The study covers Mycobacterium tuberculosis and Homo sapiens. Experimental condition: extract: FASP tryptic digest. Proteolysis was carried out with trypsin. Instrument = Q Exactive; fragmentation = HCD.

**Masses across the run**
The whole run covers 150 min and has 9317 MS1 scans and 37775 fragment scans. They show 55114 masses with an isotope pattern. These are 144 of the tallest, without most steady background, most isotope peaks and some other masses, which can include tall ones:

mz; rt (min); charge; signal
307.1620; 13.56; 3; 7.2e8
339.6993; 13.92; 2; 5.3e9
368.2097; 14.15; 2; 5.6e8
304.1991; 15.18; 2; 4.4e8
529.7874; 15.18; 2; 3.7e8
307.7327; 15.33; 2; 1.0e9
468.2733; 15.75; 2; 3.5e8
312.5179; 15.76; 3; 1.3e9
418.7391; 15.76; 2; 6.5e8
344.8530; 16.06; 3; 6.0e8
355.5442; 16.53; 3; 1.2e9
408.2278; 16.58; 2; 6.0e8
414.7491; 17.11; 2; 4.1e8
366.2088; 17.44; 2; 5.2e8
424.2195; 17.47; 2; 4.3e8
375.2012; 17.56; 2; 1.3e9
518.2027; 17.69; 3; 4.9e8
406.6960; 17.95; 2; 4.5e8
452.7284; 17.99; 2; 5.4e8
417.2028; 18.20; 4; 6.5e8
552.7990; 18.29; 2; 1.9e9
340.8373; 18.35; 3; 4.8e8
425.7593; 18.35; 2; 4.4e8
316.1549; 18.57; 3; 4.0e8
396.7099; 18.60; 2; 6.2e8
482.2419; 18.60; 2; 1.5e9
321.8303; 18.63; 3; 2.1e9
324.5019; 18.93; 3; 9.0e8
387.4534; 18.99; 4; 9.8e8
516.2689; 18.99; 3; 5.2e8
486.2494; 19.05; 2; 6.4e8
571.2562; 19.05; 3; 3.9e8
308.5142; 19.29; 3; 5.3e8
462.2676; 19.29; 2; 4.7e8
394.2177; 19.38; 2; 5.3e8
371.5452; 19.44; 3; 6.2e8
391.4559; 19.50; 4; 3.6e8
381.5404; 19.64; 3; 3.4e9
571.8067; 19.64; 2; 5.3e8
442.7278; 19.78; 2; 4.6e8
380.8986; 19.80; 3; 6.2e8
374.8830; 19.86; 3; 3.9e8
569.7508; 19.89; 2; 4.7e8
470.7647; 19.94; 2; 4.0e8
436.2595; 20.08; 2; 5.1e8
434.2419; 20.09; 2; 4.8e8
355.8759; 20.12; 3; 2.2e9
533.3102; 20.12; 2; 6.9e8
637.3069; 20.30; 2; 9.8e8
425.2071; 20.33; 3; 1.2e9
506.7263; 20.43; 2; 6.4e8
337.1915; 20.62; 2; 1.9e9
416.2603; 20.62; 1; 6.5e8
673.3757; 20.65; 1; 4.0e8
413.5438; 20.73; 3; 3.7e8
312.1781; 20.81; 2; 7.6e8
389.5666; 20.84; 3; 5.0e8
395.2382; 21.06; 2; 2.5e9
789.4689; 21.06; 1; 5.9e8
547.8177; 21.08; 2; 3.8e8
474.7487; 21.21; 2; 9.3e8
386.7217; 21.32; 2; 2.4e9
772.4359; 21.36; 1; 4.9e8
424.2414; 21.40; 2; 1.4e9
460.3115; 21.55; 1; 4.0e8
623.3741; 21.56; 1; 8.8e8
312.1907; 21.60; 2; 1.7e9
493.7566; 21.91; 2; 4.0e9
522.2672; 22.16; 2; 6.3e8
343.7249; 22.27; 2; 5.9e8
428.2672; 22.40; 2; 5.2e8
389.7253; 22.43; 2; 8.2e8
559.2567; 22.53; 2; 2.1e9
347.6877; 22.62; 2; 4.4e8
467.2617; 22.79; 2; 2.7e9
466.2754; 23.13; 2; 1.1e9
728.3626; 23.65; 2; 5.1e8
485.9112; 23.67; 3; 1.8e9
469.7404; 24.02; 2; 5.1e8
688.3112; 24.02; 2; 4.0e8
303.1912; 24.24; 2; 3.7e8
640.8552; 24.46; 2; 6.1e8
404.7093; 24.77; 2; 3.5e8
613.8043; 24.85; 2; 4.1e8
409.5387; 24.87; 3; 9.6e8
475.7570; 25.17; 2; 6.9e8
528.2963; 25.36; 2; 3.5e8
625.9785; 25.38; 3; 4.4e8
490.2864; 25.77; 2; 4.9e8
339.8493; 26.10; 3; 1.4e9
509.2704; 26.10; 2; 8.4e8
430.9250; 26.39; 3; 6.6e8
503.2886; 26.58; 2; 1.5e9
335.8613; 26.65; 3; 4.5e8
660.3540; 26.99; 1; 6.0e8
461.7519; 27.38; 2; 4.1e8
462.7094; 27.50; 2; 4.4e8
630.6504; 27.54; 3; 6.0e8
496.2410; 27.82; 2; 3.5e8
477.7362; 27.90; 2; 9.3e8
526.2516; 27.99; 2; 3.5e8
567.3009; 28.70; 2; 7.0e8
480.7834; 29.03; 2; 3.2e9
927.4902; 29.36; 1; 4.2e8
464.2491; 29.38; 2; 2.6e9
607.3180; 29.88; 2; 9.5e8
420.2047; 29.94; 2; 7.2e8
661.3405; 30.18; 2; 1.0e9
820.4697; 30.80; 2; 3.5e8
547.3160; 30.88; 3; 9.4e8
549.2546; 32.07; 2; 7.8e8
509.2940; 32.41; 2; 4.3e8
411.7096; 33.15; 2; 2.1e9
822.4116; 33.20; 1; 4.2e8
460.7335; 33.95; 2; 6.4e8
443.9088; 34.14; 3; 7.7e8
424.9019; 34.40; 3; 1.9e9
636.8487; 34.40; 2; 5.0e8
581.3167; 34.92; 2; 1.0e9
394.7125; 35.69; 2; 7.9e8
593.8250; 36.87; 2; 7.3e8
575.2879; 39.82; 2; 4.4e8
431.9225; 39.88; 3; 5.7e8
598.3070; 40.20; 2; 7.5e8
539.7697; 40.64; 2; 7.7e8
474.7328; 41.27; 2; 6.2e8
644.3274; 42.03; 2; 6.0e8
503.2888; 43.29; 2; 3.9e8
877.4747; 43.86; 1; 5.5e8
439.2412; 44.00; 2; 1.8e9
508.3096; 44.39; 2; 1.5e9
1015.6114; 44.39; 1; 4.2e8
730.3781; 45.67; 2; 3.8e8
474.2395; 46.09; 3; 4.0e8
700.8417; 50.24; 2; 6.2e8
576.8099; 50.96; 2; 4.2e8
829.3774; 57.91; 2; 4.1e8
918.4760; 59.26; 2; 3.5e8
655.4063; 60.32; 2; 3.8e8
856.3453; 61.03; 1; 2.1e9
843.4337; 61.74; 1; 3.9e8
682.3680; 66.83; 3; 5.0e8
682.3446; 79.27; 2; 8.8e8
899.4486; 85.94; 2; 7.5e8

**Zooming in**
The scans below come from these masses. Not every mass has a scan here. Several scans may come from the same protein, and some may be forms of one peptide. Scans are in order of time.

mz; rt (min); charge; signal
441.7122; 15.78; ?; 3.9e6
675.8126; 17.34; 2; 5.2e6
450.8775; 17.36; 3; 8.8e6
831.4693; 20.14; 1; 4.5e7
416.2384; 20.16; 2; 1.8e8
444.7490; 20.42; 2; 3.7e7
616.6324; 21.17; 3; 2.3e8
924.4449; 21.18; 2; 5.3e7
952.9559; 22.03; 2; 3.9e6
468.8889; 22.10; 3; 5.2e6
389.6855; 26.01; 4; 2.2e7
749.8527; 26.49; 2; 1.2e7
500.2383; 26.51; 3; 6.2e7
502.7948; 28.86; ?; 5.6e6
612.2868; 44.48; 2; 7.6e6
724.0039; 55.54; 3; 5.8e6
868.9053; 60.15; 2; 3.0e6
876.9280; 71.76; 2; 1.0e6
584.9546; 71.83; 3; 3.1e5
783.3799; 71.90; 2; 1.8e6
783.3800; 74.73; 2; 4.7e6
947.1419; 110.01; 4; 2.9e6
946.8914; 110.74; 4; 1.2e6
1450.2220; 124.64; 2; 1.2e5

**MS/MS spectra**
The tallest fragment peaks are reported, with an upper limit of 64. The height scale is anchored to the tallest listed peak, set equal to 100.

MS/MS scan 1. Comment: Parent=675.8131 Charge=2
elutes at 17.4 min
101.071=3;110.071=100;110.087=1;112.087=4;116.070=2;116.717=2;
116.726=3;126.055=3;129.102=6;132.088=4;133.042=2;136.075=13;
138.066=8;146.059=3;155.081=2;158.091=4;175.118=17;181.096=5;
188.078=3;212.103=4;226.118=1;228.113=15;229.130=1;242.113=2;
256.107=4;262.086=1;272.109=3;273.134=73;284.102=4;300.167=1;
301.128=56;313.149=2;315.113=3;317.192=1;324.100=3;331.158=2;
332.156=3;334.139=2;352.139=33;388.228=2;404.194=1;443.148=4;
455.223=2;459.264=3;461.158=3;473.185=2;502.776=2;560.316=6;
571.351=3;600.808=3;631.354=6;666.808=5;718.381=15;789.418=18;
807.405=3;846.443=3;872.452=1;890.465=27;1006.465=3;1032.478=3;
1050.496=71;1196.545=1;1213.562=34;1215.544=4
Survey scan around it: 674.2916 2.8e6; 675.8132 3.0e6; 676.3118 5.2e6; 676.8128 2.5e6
What it could be: {"HYC(cam)TASATAAAAR": "99%"}
From: Mucin-5B (MUC5B, Q9HC84)
Fragment annotation:
y1 +R 175.118
y3 +AA 317.192
y4 +A 388.228
y5 +A 459.264
y6 +T 560.316
y7 +A 631.354
y8 +S 718.381
y9 +A 789.418
y10 +T 890.465
y11 +C(cam) 1050.496
y12 +Y 1213.562
b2 +HY 301.128
b3 +C(cam) 461.158
y1-NH3 158.091
y2-NH3 229.130
y3-NH3 300.167
y10-H2O 872.452
y11-H2O 1032.478
b3-H2O 443.148
a2 273.134
parent-H2O++ 666.808
internal C(cam)T 262.086
internal YC(cam) 324.100
internal TASA 331.158
imm(H) 110.071
imm(R-NH3) 112.087
imm(C(cam)) 133.042
imm(Y) 136.075

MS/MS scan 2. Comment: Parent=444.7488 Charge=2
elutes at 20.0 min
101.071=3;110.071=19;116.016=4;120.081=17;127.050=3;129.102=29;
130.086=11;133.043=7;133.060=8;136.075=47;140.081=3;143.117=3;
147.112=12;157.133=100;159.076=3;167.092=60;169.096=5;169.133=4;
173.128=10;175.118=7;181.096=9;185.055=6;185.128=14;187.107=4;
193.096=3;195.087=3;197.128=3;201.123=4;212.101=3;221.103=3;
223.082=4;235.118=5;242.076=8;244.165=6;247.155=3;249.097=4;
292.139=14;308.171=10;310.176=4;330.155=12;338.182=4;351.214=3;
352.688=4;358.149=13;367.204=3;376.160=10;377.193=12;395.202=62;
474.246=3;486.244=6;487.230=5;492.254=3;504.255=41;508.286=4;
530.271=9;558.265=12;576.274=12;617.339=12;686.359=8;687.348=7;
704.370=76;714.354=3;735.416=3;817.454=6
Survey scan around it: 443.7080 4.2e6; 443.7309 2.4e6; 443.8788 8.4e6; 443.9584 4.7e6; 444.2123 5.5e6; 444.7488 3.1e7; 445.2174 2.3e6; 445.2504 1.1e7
What it could be: {"ALSIH(cam)YK": "75%", "something unlisted": "25%"}
From: Mucin-5B (MUC5B, Q9HC84), if the peptide is right
Fragment annotation:
y1 +K 147.112
y2 +Y 310.176
y3 +H(cam) 504.255
y4 +I 617.339
y5 +S 704.370
y5++ 352.688
y6 +L 817.454
b2 +AL 185.128
y1-H2O 129.102
y1-NH3 130.086
y3-H2O 486.244
y3-NH3 487.230
y5-H2O 686.359
y5-NH3 687.348
a2 157.133
a3 244.165
internal LS-CO 173.128
internal LS 201.123
internal IH(cam) 308.171
internal H(cam)Y-CO 330.155
internal H(cam)Y 358.149
internal SIH(cam)-H2O 377.193
internal SIH(cam) 395.202
internal LSIH(cam) 508.286
internal SIH(cam)Y 558.265
imm(H) 110.071
imm(Y) 136.075

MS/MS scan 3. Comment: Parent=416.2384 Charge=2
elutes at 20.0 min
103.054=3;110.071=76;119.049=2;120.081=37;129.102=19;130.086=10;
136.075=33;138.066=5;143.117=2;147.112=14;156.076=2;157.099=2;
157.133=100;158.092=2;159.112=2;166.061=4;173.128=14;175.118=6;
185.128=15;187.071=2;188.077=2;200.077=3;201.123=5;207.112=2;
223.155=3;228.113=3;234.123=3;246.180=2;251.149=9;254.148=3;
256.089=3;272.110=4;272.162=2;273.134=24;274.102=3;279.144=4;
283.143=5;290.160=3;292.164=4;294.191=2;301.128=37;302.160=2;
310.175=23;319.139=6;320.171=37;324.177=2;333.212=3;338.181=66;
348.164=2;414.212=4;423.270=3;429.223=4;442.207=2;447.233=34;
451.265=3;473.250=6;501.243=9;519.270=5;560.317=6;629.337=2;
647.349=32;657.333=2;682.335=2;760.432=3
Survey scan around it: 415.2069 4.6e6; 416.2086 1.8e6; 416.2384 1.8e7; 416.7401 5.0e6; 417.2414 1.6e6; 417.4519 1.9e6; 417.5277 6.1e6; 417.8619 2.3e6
What it could be: {"ALSIHYK": "99%"}
From: Mucin-5B (MUC5B, Q9HC84)
Fragment annotation:
y1 +K 147.112
y2 +Y 310.175
y3 +H 447.233
y4 +I 560.317
y5 +S 647.349
y5++ 324.177
y6 +L 760.432
b2 +AL 185.128
b3 +S 272.162
y1-H2O 129.102
y1-NH3 130.086
y2-H2O 292.164
y3-H2O 429.223
y5-H2O 629.337
b3-H2O 254.148
a2 157.133
internal LS-CO 173.128
internal LS 201.123
internal IH-CO 223.155
internal IH 251.149
internal HY-CO 273.134
internal HY 301.128
internal SIH-H2O 320.171
internal SIH 338.181
internal IHY 414.212
internal LSIH 451.265
internal SIHY 501.243
imm(H) 110.071
imm(Y) 136.075

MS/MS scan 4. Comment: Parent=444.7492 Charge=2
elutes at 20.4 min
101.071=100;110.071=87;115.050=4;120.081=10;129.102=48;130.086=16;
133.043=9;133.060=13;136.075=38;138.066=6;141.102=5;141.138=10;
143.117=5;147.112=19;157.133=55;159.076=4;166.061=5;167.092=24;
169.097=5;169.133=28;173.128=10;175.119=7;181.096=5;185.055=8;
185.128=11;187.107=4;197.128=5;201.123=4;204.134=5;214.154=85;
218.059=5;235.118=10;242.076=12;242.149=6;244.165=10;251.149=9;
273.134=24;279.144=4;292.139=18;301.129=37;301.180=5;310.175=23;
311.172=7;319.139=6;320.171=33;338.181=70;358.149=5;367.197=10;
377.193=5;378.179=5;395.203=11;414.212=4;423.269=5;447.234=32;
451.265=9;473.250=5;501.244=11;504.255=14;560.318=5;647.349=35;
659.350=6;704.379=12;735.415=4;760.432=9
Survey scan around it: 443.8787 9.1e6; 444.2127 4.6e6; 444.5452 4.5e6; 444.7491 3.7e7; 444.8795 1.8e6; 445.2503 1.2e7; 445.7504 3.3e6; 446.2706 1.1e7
Against scan 3, the neutral mass is about 57.02 Da heavier. Shared peaks include scan 3's y1, y2, y3, y4, y5 and y6. Shifted by that mass: that scan's b2 to 242.149.
What it could be: {"(cam)-ALSIHYK": "85%", "something unlisted": "15%"}
From: Mucin-5B (MUC5B, Q9HC84)
Fragment annotation:
y1 +K 147.112
y2 +Y 310.175
y3 +H 447.234
y4 +I 560.318
y5 +S 647.349
y6 +L 760.432
b2 +(cam)-AL 242.149
y1-H2O 129.102
y1-NH3 130.086
b3-H2O 311.172
a1 101.071
a2 214.154
internal LS-CO 173.128
internal LS 201.123
internal IH 251.149
internal HY-CO 273.134
internal HY 301.129
internal SIH-H2O 320.171
internal SIH 338.181
internal IHY 414.212
internal LSIH 451.265
internal SIHY 501.244
imm(H) 110.071
imm(Y) 136.075

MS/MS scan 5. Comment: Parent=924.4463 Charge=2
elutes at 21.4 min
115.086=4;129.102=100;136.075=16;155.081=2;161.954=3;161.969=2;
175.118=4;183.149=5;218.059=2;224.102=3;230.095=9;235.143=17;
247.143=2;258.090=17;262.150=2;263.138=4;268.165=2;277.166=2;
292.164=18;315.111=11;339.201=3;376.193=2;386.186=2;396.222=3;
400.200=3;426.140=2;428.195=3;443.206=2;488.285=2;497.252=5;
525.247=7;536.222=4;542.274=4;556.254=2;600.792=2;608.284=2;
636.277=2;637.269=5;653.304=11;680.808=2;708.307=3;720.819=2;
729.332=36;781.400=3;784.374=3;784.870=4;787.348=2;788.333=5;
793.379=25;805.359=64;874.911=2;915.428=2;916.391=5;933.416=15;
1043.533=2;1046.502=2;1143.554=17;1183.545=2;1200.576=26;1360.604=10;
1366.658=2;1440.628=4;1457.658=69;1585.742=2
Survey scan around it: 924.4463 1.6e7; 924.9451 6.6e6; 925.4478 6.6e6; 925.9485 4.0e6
What it could be: {"VYKPC(cam)GPIQPATC(cam)NSR": "99%"}
From: Mucin-5B (MUC5B, Q9HC84)
Fragment annotation:
y1 +R 175.118
y2 +S 262.150
y3 +N 376.193
y4 +C(cam) 536.222
y5 +T 637.269
y6 +A 708.307
y7 +P 805.359
y8 +Q 933.416
y9 +I 1046.502
y10 +P 1143.554
y11 +G 1200.576
y11++ 600.792
y12 +C(cam) 1360.604
y12++ 680.808
y13 +P 1457.658
y13++ 729.332
y14 +K 1585.742
y14++ 793.379
y15++ +Y 874.911
b2 +VY 263.138
b4 +KP 488.285
b9 1043.533
y7-H2O 787.348
y7-NH3 788.333
y8-NH3 916.391
y11-NH3 1183.545
y13-NH3 1440.628
y13-NH3++ 720.819
b7-H2O 784.374
b14-H2O++ 784.870
a2 235.143
internal GP 155.081
internal C(cam)G 218.059
internal PC(cam)-CO 230.095
internal PC(cam) 258.090
internal GPI 268.165
internal YK 292.164
internal PC(cam)G 315.111
internal PIQ 339.201
internal KPC(cam) 386.186
internal GPIQ 396.222
internal C(cam)GPI 428.195
internal KPC(cam)G 443.206
internal PC(cam)GPI 525.247
internal PC(cam)GPIQ 653.304
imm(Y) 136.075

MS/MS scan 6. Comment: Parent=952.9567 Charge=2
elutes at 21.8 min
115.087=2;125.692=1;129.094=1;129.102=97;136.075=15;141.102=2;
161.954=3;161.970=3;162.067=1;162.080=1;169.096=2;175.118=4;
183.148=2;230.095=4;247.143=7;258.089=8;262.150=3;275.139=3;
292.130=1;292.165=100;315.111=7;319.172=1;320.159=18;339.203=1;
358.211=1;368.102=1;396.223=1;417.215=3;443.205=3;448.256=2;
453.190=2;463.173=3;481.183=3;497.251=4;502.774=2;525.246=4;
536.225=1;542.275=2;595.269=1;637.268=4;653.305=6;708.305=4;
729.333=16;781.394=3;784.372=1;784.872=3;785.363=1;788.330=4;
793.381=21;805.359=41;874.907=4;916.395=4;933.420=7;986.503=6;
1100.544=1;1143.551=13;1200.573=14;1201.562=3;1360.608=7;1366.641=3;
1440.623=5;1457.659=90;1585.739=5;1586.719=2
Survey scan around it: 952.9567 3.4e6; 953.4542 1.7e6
Relative to scan 5, the neutral mass is about 57.02 Da heavier. Shared peaks include that scan's y10, y11, y12, y13, y13++, y14, y14++ and y15++. Shifted by that mass: that scan's b2 to 320.159, b9 to 1100.544.
What it could be: {"(cam)-VYKPC(cam)GPIQPATC(cam)NSR": "85%", "something unlisted": "15%"}
From: Mucin-5B (MUC5B, Q9HC84)
Fragment annotation:
y1 +R 175.118
y2 +S 262.150
y4 +C(cam)N 536.225
y5 +T 637.268
y6 +A 708.305
y7 +P 805.359
y8 +Q 933.420
y10 +PI 1143.551
y11 +G 1200.573
y12 +C(cam) 1360.608
y13 +P 1457.659
y13++ 729.333
y14 +K 1585.739
y14++ 793.381
y15++ +Y 874.907
b2 +(cam)-VY 320.159
b3 +K 448.256
b9 1100.544
y7-NH3 788.330
y8-NH3 916.395
y13-NH3 1440.623
y14-H2O++ 784.372
y14-NH3++ 784.872
a1 129.102
a2 292.165
internal PA-CO 141.102
internal PA 169.096
internal PC(cam)-CO 230.095
internal PC(cam) 258.089
internal PC(cam)G 315.111
internal PIQ 339.203
internal GPIQ 396.223
internal KPC(cam)G 443.205
internal PC(cam)GPI 525.246
internal PC(cam)GPIQ 653.305
imm(Y) 136.075

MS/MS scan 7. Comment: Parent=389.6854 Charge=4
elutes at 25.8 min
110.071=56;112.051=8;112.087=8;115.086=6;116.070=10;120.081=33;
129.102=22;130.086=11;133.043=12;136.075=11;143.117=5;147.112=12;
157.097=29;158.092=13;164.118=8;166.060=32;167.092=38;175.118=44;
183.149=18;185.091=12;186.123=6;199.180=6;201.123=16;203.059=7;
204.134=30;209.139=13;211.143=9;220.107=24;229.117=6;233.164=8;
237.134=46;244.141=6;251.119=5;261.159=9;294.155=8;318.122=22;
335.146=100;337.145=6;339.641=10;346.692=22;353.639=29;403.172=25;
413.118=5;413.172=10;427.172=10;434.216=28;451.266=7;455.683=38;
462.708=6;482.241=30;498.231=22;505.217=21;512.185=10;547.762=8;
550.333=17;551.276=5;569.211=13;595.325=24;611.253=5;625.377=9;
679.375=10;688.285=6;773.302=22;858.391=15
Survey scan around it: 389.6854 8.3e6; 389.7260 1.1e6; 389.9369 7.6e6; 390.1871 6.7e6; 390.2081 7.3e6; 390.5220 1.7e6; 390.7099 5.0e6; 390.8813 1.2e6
What it could be: {"VHC(cam)DVH(cam)FGLVC(cam)R": "50%", "(cam)-VHC(cam)DVHFGLVC(cam)R": "10%", "VHC(cam)D(cam)VHFGLVC(cam)R": "10%", "something unlisted": "30%"}
The doubt is over which residue is modified.
From: Mucin-5B (MUC5B, Q9HC84), if the peptide is right
Fragment annotation for the leading candidate:
y1 +R 175.118
y2 +C(cam) 335.146
y3 +V 434.216
b2 +VH 237.134
b4 +C(cam)D 512.185
b5 +V 611.253
b6++ +H(cam) 403.172
b8++ +FG 505.217
b8+++ 337.145
y1-NH3 158.092
y2-NH3 318.122
a2 209.139
internal C(cam)DVH(cam) 569.211
imm(H) 110.071
imm(R-NH3) 112.087
imm(F) 120.081
imm(C(cam)) 133.043

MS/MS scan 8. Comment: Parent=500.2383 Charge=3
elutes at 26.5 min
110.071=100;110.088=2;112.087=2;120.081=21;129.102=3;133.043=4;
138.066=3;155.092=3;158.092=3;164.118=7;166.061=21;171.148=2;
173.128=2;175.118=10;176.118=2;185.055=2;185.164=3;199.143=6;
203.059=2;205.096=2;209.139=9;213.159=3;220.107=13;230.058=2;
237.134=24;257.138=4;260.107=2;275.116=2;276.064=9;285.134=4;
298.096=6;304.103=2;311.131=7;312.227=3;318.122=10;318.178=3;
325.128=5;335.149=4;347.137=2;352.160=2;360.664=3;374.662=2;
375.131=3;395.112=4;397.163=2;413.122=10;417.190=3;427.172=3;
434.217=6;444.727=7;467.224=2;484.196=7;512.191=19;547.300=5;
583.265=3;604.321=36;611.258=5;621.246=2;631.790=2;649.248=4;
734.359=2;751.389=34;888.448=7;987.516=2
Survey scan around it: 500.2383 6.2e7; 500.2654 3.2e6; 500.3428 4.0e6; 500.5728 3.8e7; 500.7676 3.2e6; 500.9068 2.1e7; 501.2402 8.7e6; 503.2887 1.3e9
What it could be: {"VHC(cam)DVHFGLVC(cam)R": "99%"}
From: Mucin-5B (MUC5B, Q9HC84)
Fragment annotation:
y1 +R 175.118
y2 +C(cam) 335.149
y3 +V 434.217
y4 +L 547.300
y5 +G 604.321
y6 +F 751.389
y7 +H 888.448
y7++ 444.727
y8 +V 987.516
y10++ +C(cam)D 631.790
b2 +VH 237.134
b3 +C(cam) 397.163
b4 +D 512.191
b5 +V 611.258
b6++ +H 374.662
y1-NH3 158.092
y2-NH3 318.122
y3-NH3 417.190
y6-NH3 734.359
a2 209.139
a4 484.196
a5 583.265
internal LV-CO 185.164
internal FG 205.096
internal LV 213.159
internal HF-CO 257.138
internal VC(cam) 260.107
internal C(cam)D 276.064
internal HF 285.134
internal HC(cam) 298.096
internal FGL 318.178
internal DVH 352.160
internal C(cam)DV 375.131
internal HC(cam)D 413.122
imm(H) 110.071
imm(R-NH3) 112.087
imm(F) 120.081
imm(C(cam)) 133.043

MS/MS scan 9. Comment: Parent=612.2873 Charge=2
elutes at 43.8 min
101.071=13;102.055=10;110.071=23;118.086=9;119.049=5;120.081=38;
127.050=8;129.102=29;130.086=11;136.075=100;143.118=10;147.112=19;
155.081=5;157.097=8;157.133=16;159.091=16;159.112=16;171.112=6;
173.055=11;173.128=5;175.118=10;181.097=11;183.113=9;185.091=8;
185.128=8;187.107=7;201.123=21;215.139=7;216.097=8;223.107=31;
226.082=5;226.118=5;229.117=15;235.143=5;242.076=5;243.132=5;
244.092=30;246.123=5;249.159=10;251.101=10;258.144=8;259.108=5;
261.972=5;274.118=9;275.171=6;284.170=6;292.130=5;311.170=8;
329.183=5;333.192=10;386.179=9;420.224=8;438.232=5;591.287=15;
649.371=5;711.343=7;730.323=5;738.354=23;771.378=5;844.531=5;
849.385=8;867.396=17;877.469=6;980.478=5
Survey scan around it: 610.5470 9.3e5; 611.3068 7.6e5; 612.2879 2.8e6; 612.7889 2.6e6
What it could be: {"GDALEFGNSWK": "99%"}
From: Mucin-5B (MUC5B, Q9HC84)
Fragment annotation:
y1 +K 147.112
y2 +W 333.192
y3 +S 420.224
y5 +GN 591.287
y6 +F 738.354
y7 +E 867.396
y8 +L 980.478
b2 +GD 173.055
b3 +A 244.092
y1-H2O 129.102
y1-NH3 130.086
y7-H2O 849.385
b3-H2O 226.082
a3 216.097
imm(E) 102.055
imm(F) 120.081
imm(W) 159.091

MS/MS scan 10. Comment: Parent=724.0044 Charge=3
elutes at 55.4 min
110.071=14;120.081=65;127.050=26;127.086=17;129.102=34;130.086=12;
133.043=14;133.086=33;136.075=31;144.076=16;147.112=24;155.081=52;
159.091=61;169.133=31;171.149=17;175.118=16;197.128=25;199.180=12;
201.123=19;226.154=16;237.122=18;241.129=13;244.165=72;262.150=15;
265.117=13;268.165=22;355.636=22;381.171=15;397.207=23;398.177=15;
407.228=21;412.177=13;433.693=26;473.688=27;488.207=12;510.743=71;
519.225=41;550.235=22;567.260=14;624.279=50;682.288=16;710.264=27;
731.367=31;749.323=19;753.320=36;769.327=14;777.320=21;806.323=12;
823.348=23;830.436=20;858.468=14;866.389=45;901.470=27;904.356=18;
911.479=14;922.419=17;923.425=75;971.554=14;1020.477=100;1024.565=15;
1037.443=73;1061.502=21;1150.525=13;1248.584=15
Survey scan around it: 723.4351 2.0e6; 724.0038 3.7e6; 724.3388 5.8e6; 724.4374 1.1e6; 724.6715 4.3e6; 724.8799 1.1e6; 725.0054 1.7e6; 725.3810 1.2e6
What it could be: {"NPSGH(cam)C(cam)LVDLPGLEGC(cam)YPK": "50%", "(cam)-NPSGHC(cam)LVDLPGLEGC(cam)YPK": "20%", "something unlisted": "30%"}
The doubt is over which residue is modified.
From: Mucin-5B (MUC5B, Q9HC84), if the peptide is right
Fragment annotation for the leading candidate:
y1 +K 147.112
y2 +P 244.165
y3 +Y 407.228
y4 +C(cam) 567.260
y5 +G 624.279
y6 +E 753.320
y8 +GL 923.425
y9 +P 1020.477
y9++ 510.743
y11 +DL 1248.584
b5 550.235
b6 +C(cam) 710.264
b6++ 355.636
b7 +L 823.348
b7++ 412.177
b8 +V 922.419
b9 +D 1037.443
b9++ 519.225
b10 +L 1150.525
y1-H2O 129.102
y1-NH3 130.086
y2-H2O 226.154
b7-NH3 806.323
internal PG-CO 127.086
internal PG 155.081
internal LPG 268.165
internal PGLE 397.207
imm(H) 110.071
imm(C(cam)) 133.043
imm(Y) 136.075

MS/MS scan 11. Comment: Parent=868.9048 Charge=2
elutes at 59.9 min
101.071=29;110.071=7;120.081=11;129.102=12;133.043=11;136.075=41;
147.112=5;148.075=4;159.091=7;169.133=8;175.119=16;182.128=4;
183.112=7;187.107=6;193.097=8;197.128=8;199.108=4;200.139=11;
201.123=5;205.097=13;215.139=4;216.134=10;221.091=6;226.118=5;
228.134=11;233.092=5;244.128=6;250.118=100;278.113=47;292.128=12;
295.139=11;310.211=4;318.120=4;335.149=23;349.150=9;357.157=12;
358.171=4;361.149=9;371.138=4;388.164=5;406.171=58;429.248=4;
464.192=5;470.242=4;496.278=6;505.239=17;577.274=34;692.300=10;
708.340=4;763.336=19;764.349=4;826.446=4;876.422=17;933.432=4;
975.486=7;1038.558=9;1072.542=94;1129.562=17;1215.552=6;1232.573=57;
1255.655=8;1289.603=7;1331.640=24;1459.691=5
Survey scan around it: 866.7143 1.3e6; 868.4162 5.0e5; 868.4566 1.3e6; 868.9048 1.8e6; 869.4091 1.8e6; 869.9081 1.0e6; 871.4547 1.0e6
What it could be: {"(cam)-GYQVC(cam)PVLADIEC(cam)R": "70%", "something unlisted": "30%"}
From: Mucin-5B (MUC5B, Q9HC84), if the peptide is right
Fragment annotation:
y1 +R 175.119
y2 +C(cam) 335.149
y3 +E 464.192
y4 +I 577.274
y5 +D 692.300
y6 +A 763.336
y7 +L 876.422
y8 +V 975.486
y9 +P 1072.542
y10 +C(cam) 1232.573
y11 +V 1331.640
y12 +Q 1459.691
b2 +(cam)-GY 278.113
b3 +Q 406.171
b4 +V 505.239
y2-NH3 318.120
y10-NH3 1215.552
b3-H2O 388.164
a2 250.118
internal PV-CO 169.133
internal PV 197.128
internal QV-CO 200.139
internal QV 228.134
internal YQ 292.128
internal PVL 310.211
internal VC(cam)P 357.157
internal C(cam)PVL 470.242
internal PVLAD 496.278
imm(Q) 101.071
imm(C(cam)) 133.043
imm(Y) 136.075

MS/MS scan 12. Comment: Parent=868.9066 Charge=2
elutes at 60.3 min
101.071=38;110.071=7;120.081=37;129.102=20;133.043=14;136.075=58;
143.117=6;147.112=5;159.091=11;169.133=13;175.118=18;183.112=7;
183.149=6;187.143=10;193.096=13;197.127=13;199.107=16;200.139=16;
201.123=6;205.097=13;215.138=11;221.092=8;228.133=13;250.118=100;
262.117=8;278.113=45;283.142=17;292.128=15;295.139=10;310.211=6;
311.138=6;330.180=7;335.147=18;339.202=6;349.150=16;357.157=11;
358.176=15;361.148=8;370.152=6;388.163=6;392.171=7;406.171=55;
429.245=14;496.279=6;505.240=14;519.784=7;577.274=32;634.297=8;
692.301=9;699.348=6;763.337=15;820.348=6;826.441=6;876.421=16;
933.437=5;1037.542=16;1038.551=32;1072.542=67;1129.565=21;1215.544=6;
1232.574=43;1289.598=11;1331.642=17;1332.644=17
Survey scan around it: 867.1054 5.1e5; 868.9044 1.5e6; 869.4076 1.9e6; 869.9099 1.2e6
What it could be: {"(cam)-GYQVC(cam)PVLADIEC(cam)R": "70%", "something unlisted": "30%"}
From: Mucin-5B (MUC5B, Q9HC84), if the peptide is right
Fragment annotation:
y1 +R 175.118
y2 +C(cam) 335.147
y4 +IE 577.274
y5 +D 692.301
y6 +A 763.337
y7 +L 876.421
y9 +PV 1072.542
y10 +C(cam) 1232.574
y11 +V 1331.642
b2 +(cam)-GY 278.113
b3 +Q 406.171
b4 +V 505.240
y10-NH3 1215.544
b3-H2O 388.163
a2 250.118
internal PV-CO 169.133
internal PV 197.127
internal QV-CO 200.139
internal QV 228.133
internal YQ 292.128
internal PVL 310.211
internal VC(cam)P 357.157
imm(Q) 101.071
imm(C(cam)) 133.043
imm(Y) 136.075
y11 iso1 1332.644

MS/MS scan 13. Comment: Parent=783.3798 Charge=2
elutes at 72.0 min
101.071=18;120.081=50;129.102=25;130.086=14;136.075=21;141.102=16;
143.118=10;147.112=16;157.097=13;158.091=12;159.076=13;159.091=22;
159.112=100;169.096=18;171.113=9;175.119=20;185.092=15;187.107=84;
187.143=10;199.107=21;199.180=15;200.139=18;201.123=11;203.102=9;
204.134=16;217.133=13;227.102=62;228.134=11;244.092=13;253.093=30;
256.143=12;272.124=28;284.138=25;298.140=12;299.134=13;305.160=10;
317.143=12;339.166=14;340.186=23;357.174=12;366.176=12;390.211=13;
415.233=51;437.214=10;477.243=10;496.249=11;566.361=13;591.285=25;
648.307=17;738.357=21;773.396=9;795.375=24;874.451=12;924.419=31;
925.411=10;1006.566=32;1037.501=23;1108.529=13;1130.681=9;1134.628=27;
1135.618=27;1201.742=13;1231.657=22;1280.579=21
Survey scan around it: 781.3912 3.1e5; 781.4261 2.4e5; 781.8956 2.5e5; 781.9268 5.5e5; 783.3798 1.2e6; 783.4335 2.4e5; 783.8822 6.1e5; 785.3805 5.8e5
What it could be: unassigned

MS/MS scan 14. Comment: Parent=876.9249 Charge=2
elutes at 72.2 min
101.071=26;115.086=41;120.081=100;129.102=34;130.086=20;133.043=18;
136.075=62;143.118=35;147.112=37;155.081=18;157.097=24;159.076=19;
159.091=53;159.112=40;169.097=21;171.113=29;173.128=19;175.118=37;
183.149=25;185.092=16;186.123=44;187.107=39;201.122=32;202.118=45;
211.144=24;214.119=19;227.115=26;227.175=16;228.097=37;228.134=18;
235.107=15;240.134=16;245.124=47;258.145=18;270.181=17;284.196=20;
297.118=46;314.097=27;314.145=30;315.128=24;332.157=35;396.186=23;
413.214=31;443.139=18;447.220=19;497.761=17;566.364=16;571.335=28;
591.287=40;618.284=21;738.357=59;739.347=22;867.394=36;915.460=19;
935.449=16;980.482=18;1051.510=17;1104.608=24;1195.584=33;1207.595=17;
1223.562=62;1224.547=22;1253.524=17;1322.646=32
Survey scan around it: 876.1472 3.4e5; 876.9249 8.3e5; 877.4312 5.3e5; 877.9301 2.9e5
Compared with scan 9, the neutral mass is about 529.28 Da heavier. The peaks in common include scan 9's y1, y5, y6, y7 and y8.
What it could be: {"SR(cit)SVVGDALEFGNSWK": "90%"}
From: Mucin-5B (MUC5B, Q9HC84)
Fragment annotation:
y1 +K 147.112
y5 591.287
y6 +F 738.357
y7 +E 867.394
y8 +L 980.482
y9 +A 1051.510
y11 +GD 1223.562
y12 +V 1322.646
b2 +SR(cit) 245.124
b3 +S 332.157
y1-H2O 129.102
y1-NH3 130.086
b2-H2O 227.115
b2-NH3 228.097
b3-H2O 314.145
b3-NH3 315.128
b4-H2O 413.214
internal LEFG 447.220
imm(F) 120.081
imm(W) 159.091

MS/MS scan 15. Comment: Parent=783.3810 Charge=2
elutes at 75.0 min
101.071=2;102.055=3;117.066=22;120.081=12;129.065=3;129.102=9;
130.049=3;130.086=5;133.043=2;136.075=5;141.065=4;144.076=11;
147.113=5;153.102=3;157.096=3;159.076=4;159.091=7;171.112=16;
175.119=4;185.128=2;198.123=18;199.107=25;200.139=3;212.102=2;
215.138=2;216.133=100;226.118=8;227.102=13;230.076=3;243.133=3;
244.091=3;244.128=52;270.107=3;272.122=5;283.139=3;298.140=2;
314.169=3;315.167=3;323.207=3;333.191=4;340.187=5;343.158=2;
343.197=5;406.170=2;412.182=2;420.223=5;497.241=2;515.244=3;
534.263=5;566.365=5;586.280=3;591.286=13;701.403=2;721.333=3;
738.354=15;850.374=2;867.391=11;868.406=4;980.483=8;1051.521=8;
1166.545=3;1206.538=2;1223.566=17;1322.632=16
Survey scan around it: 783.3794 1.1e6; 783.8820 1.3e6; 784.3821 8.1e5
Against scan 9, the neutral mass is about 342.19 Da heavier. Recurring here: that scan's y1, y2, y3, y5, y6, y7 and y8. Shifted by that mass: that scan's b2 to 515.244 (b5 here), b3 to 586.280 (b6 here).
What it could be: {"(cam)-SVVGDALEFGNSWK": "65%", "something unlisted": "35%"}
From: Mucin-5B (MUC5B, Q9HC84), if the peptide is right
Fragment annotation:
y1 +K 147.113
y2 +W 333.191
y3 +S 420.223
y4 +N 534.263
y5 +G 591.286
y6 +F 738.354
y7 +E 867.391
y8 +L 980.483
y9 +A 1051.521
y10 +D 1166.545
y11 +G 1223.566
y12 +V 1322.632
b2 +(cam)-SV 244.128
b3 +V 343.197
b5 +GD 515.244
b6 +A 586.280
y1-H2O 129.102
y1-NH3 130.086
y6-NH3 721.333
y7-NH3 850.374
y11-NH3 1206.538
b2-H2O 226.118
a1 117.066
a2 216.133
internal VG 157.096
internal AL 185.128
internal LE-CO 215.138
internal LE 243.133
internal GDA 244.091
internal VGD 272.122
internal ALE 314.169
internal VGDA 343.158
internal FGNS 406.170
imm(E) 102.055
imm(F) 120.081
imm(W) 159.091

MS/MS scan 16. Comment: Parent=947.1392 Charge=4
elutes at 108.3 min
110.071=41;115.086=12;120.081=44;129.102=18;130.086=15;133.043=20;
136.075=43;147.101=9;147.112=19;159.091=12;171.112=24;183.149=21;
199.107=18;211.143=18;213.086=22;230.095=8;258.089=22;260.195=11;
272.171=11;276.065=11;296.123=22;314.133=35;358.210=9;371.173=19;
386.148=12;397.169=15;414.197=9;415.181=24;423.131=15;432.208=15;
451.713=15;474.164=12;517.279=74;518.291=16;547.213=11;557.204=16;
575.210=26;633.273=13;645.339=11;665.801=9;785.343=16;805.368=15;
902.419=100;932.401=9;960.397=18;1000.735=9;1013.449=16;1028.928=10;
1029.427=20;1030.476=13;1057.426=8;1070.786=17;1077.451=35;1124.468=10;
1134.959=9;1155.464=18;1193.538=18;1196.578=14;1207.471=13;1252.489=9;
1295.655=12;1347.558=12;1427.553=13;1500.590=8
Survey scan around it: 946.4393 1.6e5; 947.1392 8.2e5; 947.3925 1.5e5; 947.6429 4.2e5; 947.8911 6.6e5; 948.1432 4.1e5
What it could be: {"TPDTC(cam)PLFC(cam)DFYN(deam)PHGGC(cam)EWHYQPC(cam)GAPC(cam)LK": "85%", "TPDTC(cam)PLFC(cam)DFYNPHGGC(cam)EWHYQPC(cam)GAPC(cam)LK selected as M+1": "10%"}
A deamidated peptide is hard to tell from a heavier isotope of the unmodified one.
From: Mucin-5B (MUC5B, Q9HC84)
Fragment annotation for the leading candidate:
y1 +K 147.112
y2 +L 260.195
y4 +PC(cam) 517.279
y6 +GA 645.339
y7 +C(cam) 805.368
y8 +P 902.419
y8++ 451.713
y9 +Q 1030.476
y10 +Y 1193.538
y11++ +H 665.801
y16++ 960.397
y17++ +H 1028.928
y18++ +P 1077.451
y19++ +N(deam) 1134.959
y22++ +DFY 1347.558
y23++ +C(cam) 1427.553
b2 +TP 199.107
b3 +D 314.133
b4 +T 415.181
b5 +C(cam) 575.210
b7 +PL 785.343
b10 +FC(cam)D 1207.471
y1-H2O 129.102
y1-NH3 130.086
y9-NH3 1013.449
b3-H2O 296.123
b4-H2O 397.169
b5-H2O 557.204
a2 171.112
a5 547.213
internal PL-CO 183.149
internal PL 211.143
internal PD 213.086
internal C(cam)P-CO 230.095
internal C(cam)P 258.089
internal C(cam)D 276.065
internal PLF 358.210
internal C(cam)PL 371.173
internal QPC(cam) 386.148
internal FC(cam)D 423.131
internal PDTC(cam) 474.164
imm(H) 110.071
imm(F) 120.081
imm(C(cam)) 133.043
imm(Y) 136.075
imm(W) 159.091
y17++ iso1 1029.427

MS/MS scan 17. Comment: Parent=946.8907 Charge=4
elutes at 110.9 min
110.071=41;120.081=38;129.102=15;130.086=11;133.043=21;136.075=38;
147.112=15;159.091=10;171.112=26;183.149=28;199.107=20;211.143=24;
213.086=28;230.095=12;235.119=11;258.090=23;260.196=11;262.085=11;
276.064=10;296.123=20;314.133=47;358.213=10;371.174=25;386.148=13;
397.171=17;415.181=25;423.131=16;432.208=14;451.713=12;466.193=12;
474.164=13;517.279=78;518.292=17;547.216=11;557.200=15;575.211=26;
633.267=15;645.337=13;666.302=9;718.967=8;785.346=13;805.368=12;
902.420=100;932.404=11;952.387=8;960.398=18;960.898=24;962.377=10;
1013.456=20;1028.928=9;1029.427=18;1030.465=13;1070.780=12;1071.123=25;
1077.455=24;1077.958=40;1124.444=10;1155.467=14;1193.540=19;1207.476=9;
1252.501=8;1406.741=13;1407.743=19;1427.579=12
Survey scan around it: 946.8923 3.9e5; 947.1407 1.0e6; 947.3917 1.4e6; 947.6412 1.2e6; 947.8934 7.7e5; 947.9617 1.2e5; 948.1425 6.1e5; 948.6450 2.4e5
Relative to scan 16, this peptide measures about 0.99 Da lighter. Shared peaks include that scan's y6, y7, y8, y8++, y10, y16++, y17++ and y18++.
What it could be: {"TPDTC(cam)PLFC(cam)DFYNPHGGC(cam)EWHYQPC(cam)GAPC(cam)LK": "99%"}
From: Mucin-5B (MUC5B, Q9HC84)
Fragment annotation:
y1 +K 147.112
y2 +L 260.196
y4 +PC(cam) 517.279
y6 +GA 645.337
y7 +C(cam) 805.368
y8 +P 902.420
y8++ 451.713
y10 +YQ 1193.540
y16++ 960.398
y17++ +H 1028.928
y18++ +P 1077.455
y26+++ 1070.780
b2 +TP 199.107
b3 +D 314.133
b4 +T 415.181
b5 +C(cam) 575.211
b7 +PL 785.346
b10 +FC(cam)D 1207.476
y1-H2O 129.102
y1-NH3 130.086
y9-NH3 1013.456
b3-H2O 296.123
b4-H2O 397.171
b5-H2O 557.200
a2 171.112
a5 547.216
internal PL-CO 183.149
internal PL 211.143
internal PD 213.086
internal C(cam)P-CO 230.095
internal PH 235.119
internal C(cam)P 258.090
internal TC(cam) 262.085
internal C(cam)D 276.064
internal PLF 358.213
internal C(cam)PL 371.174
internal QPC(cam) 386.148
internal FC(cam)D 423.131
internal PDTC(cam) 474.164
internal PLFC(cam)D 633.267
imm(H) 110.071
imm(F) 120.081
imm(C(cam)) 133.043
imm(Y) 136.075
imm(W) 159.091
y16++ iso1 960.898
y17++ iso1 1029.427
y26+++ iso1 1071.123
y18++ iso1 1077.958

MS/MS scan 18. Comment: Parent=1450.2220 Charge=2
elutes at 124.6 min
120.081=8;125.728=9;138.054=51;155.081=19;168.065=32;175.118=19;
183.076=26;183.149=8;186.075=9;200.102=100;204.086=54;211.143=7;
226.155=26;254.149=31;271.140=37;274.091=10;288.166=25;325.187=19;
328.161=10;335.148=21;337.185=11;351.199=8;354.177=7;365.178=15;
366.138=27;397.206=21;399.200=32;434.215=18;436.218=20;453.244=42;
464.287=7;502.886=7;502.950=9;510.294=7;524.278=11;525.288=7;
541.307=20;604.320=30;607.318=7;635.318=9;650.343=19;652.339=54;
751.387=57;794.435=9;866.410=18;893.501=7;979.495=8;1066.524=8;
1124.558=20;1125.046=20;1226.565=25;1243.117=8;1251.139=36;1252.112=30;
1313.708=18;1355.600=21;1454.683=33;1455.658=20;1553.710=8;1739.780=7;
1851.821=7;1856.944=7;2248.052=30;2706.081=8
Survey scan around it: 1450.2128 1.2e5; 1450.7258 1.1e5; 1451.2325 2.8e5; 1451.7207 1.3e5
What it could be: {"AQAQPGVPLGELGQVVEC(cam)SLDFGLVC(cam)R": "99%"}
From: Mucin-5B (MUC5B, Q9HC84)
Fragment annotation:
y1 +R 175.118
y2 +C(cam) 335.148
y3 +V 434.215
y5 +GL 604.320
y6 +F 751.387
y7 +D 866.410
y8 +L 979.495
y9 +S 1066.524
y10 +C(cam) 1226.565
y11 +E 1355.600
y12 +V 1454.683
y20++ 1124.558
y23++ +PGV 1251.139
b2 +AQ 200.102
b3 +A 271.140
b4 +Q 399.200
b7 +PGV 652.339
b2-NH3 183.076
b7-NH3 635.318
internal PG 155.081
internal PL-CO 183.149
internal PL 211.143
internal PGV 254.149
internal QAQ 328.161
internal PGVP 351.199
internal AQPG 354.177
internal PLGE 397.206
internal PGVPL 464.287
internal PLGEL 510.294
imm(F) 120.081

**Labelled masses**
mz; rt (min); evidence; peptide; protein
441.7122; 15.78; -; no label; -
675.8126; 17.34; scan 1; HYC(cam)TASATAAAAR; MUC5B
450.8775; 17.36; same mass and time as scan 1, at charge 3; HYC(cam)TASATAAAAR; MUC5B
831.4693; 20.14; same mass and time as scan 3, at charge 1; ALSIHYK; MUC5B
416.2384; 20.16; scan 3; ALSIHYK; MUC5B
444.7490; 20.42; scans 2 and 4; (cam)-ALSIHYK; MUC5B
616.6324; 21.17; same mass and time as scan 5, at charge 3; VYKPC(cam)GPIQPATC(cam)NSR; MUC5B
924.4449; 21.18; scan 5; VYKPC(cam)GPIQPATC(cam)NSR; MUC5B
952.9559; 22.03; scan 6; (cam)-VYKPC(cam)GPIQPATC(cam)NSR; MUC5B
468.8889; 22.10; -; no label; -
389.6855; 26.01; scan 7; VHC(cam)DVH(cam)FGLVC(cam)R (uncertain); MUC5B, if the peptide is right
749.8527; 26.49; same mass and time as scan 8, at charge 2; VHC(cam)DVHFGLVC(cam)R; MUC5B
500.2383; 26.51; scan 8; VHC(cam)DVHFGLVC(cam)R; MUC5B
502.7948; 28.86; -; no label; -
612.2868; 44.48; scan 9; GDALEFGNSWK; MUC5B
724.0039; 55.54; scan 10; NPSGH(cam)C(cam)LVDLPGLEGC(cam)YPK (only a guess); MUC5B, if the peptide is right
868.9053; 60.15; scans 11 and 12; (cam)-GYQVC(cam)PVLADIEC(cam)R (uncertain); MUC5B, if the peptide is right
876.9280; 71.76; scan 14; SR(cit)SVVGDALEFGNSWK; MUC5B
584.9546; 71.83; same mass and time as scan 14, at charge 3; SR(cit)SVVGDALEFGNSWK; MUC5B
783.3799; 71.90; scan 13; no label; -
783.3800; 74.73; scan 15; (cam)-SVVGDALEFGNSWK (uncertain); MUC5B, if the peptide is right
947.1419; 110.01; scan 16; TPDTC(cam)PLFC(cam)DFYN(deam)PHGGC(cam)EWHYQPC(cam)GAPC(cam)LK; MUC5B
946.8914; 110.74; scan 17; TPDTC(cam)PLFC(cam)DFYNPHGGC(cam)EWHYQPC(cam)GAPC(cam)LK; MUC5B
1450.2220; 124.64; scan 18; AQAQPGVPLGELGQVVEC(cam)SLDFGLVC(cam)R; MUC5B

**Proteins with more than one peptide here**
- Scans 1, 3, 4, 5, 6, 8, 9, 14, 16, 17 and 18: 8 peptides of Mucin-5B (MUC5B, Q9HC84). These scans cover residues 1041-1056, 1147-1177, 1566-1577, 4176-4202, 5119-5131, 5135-5141 and 5364-5379 of its 5762 residues. Scans 2, 7, 10, 11, 12 and 15 may belong here too.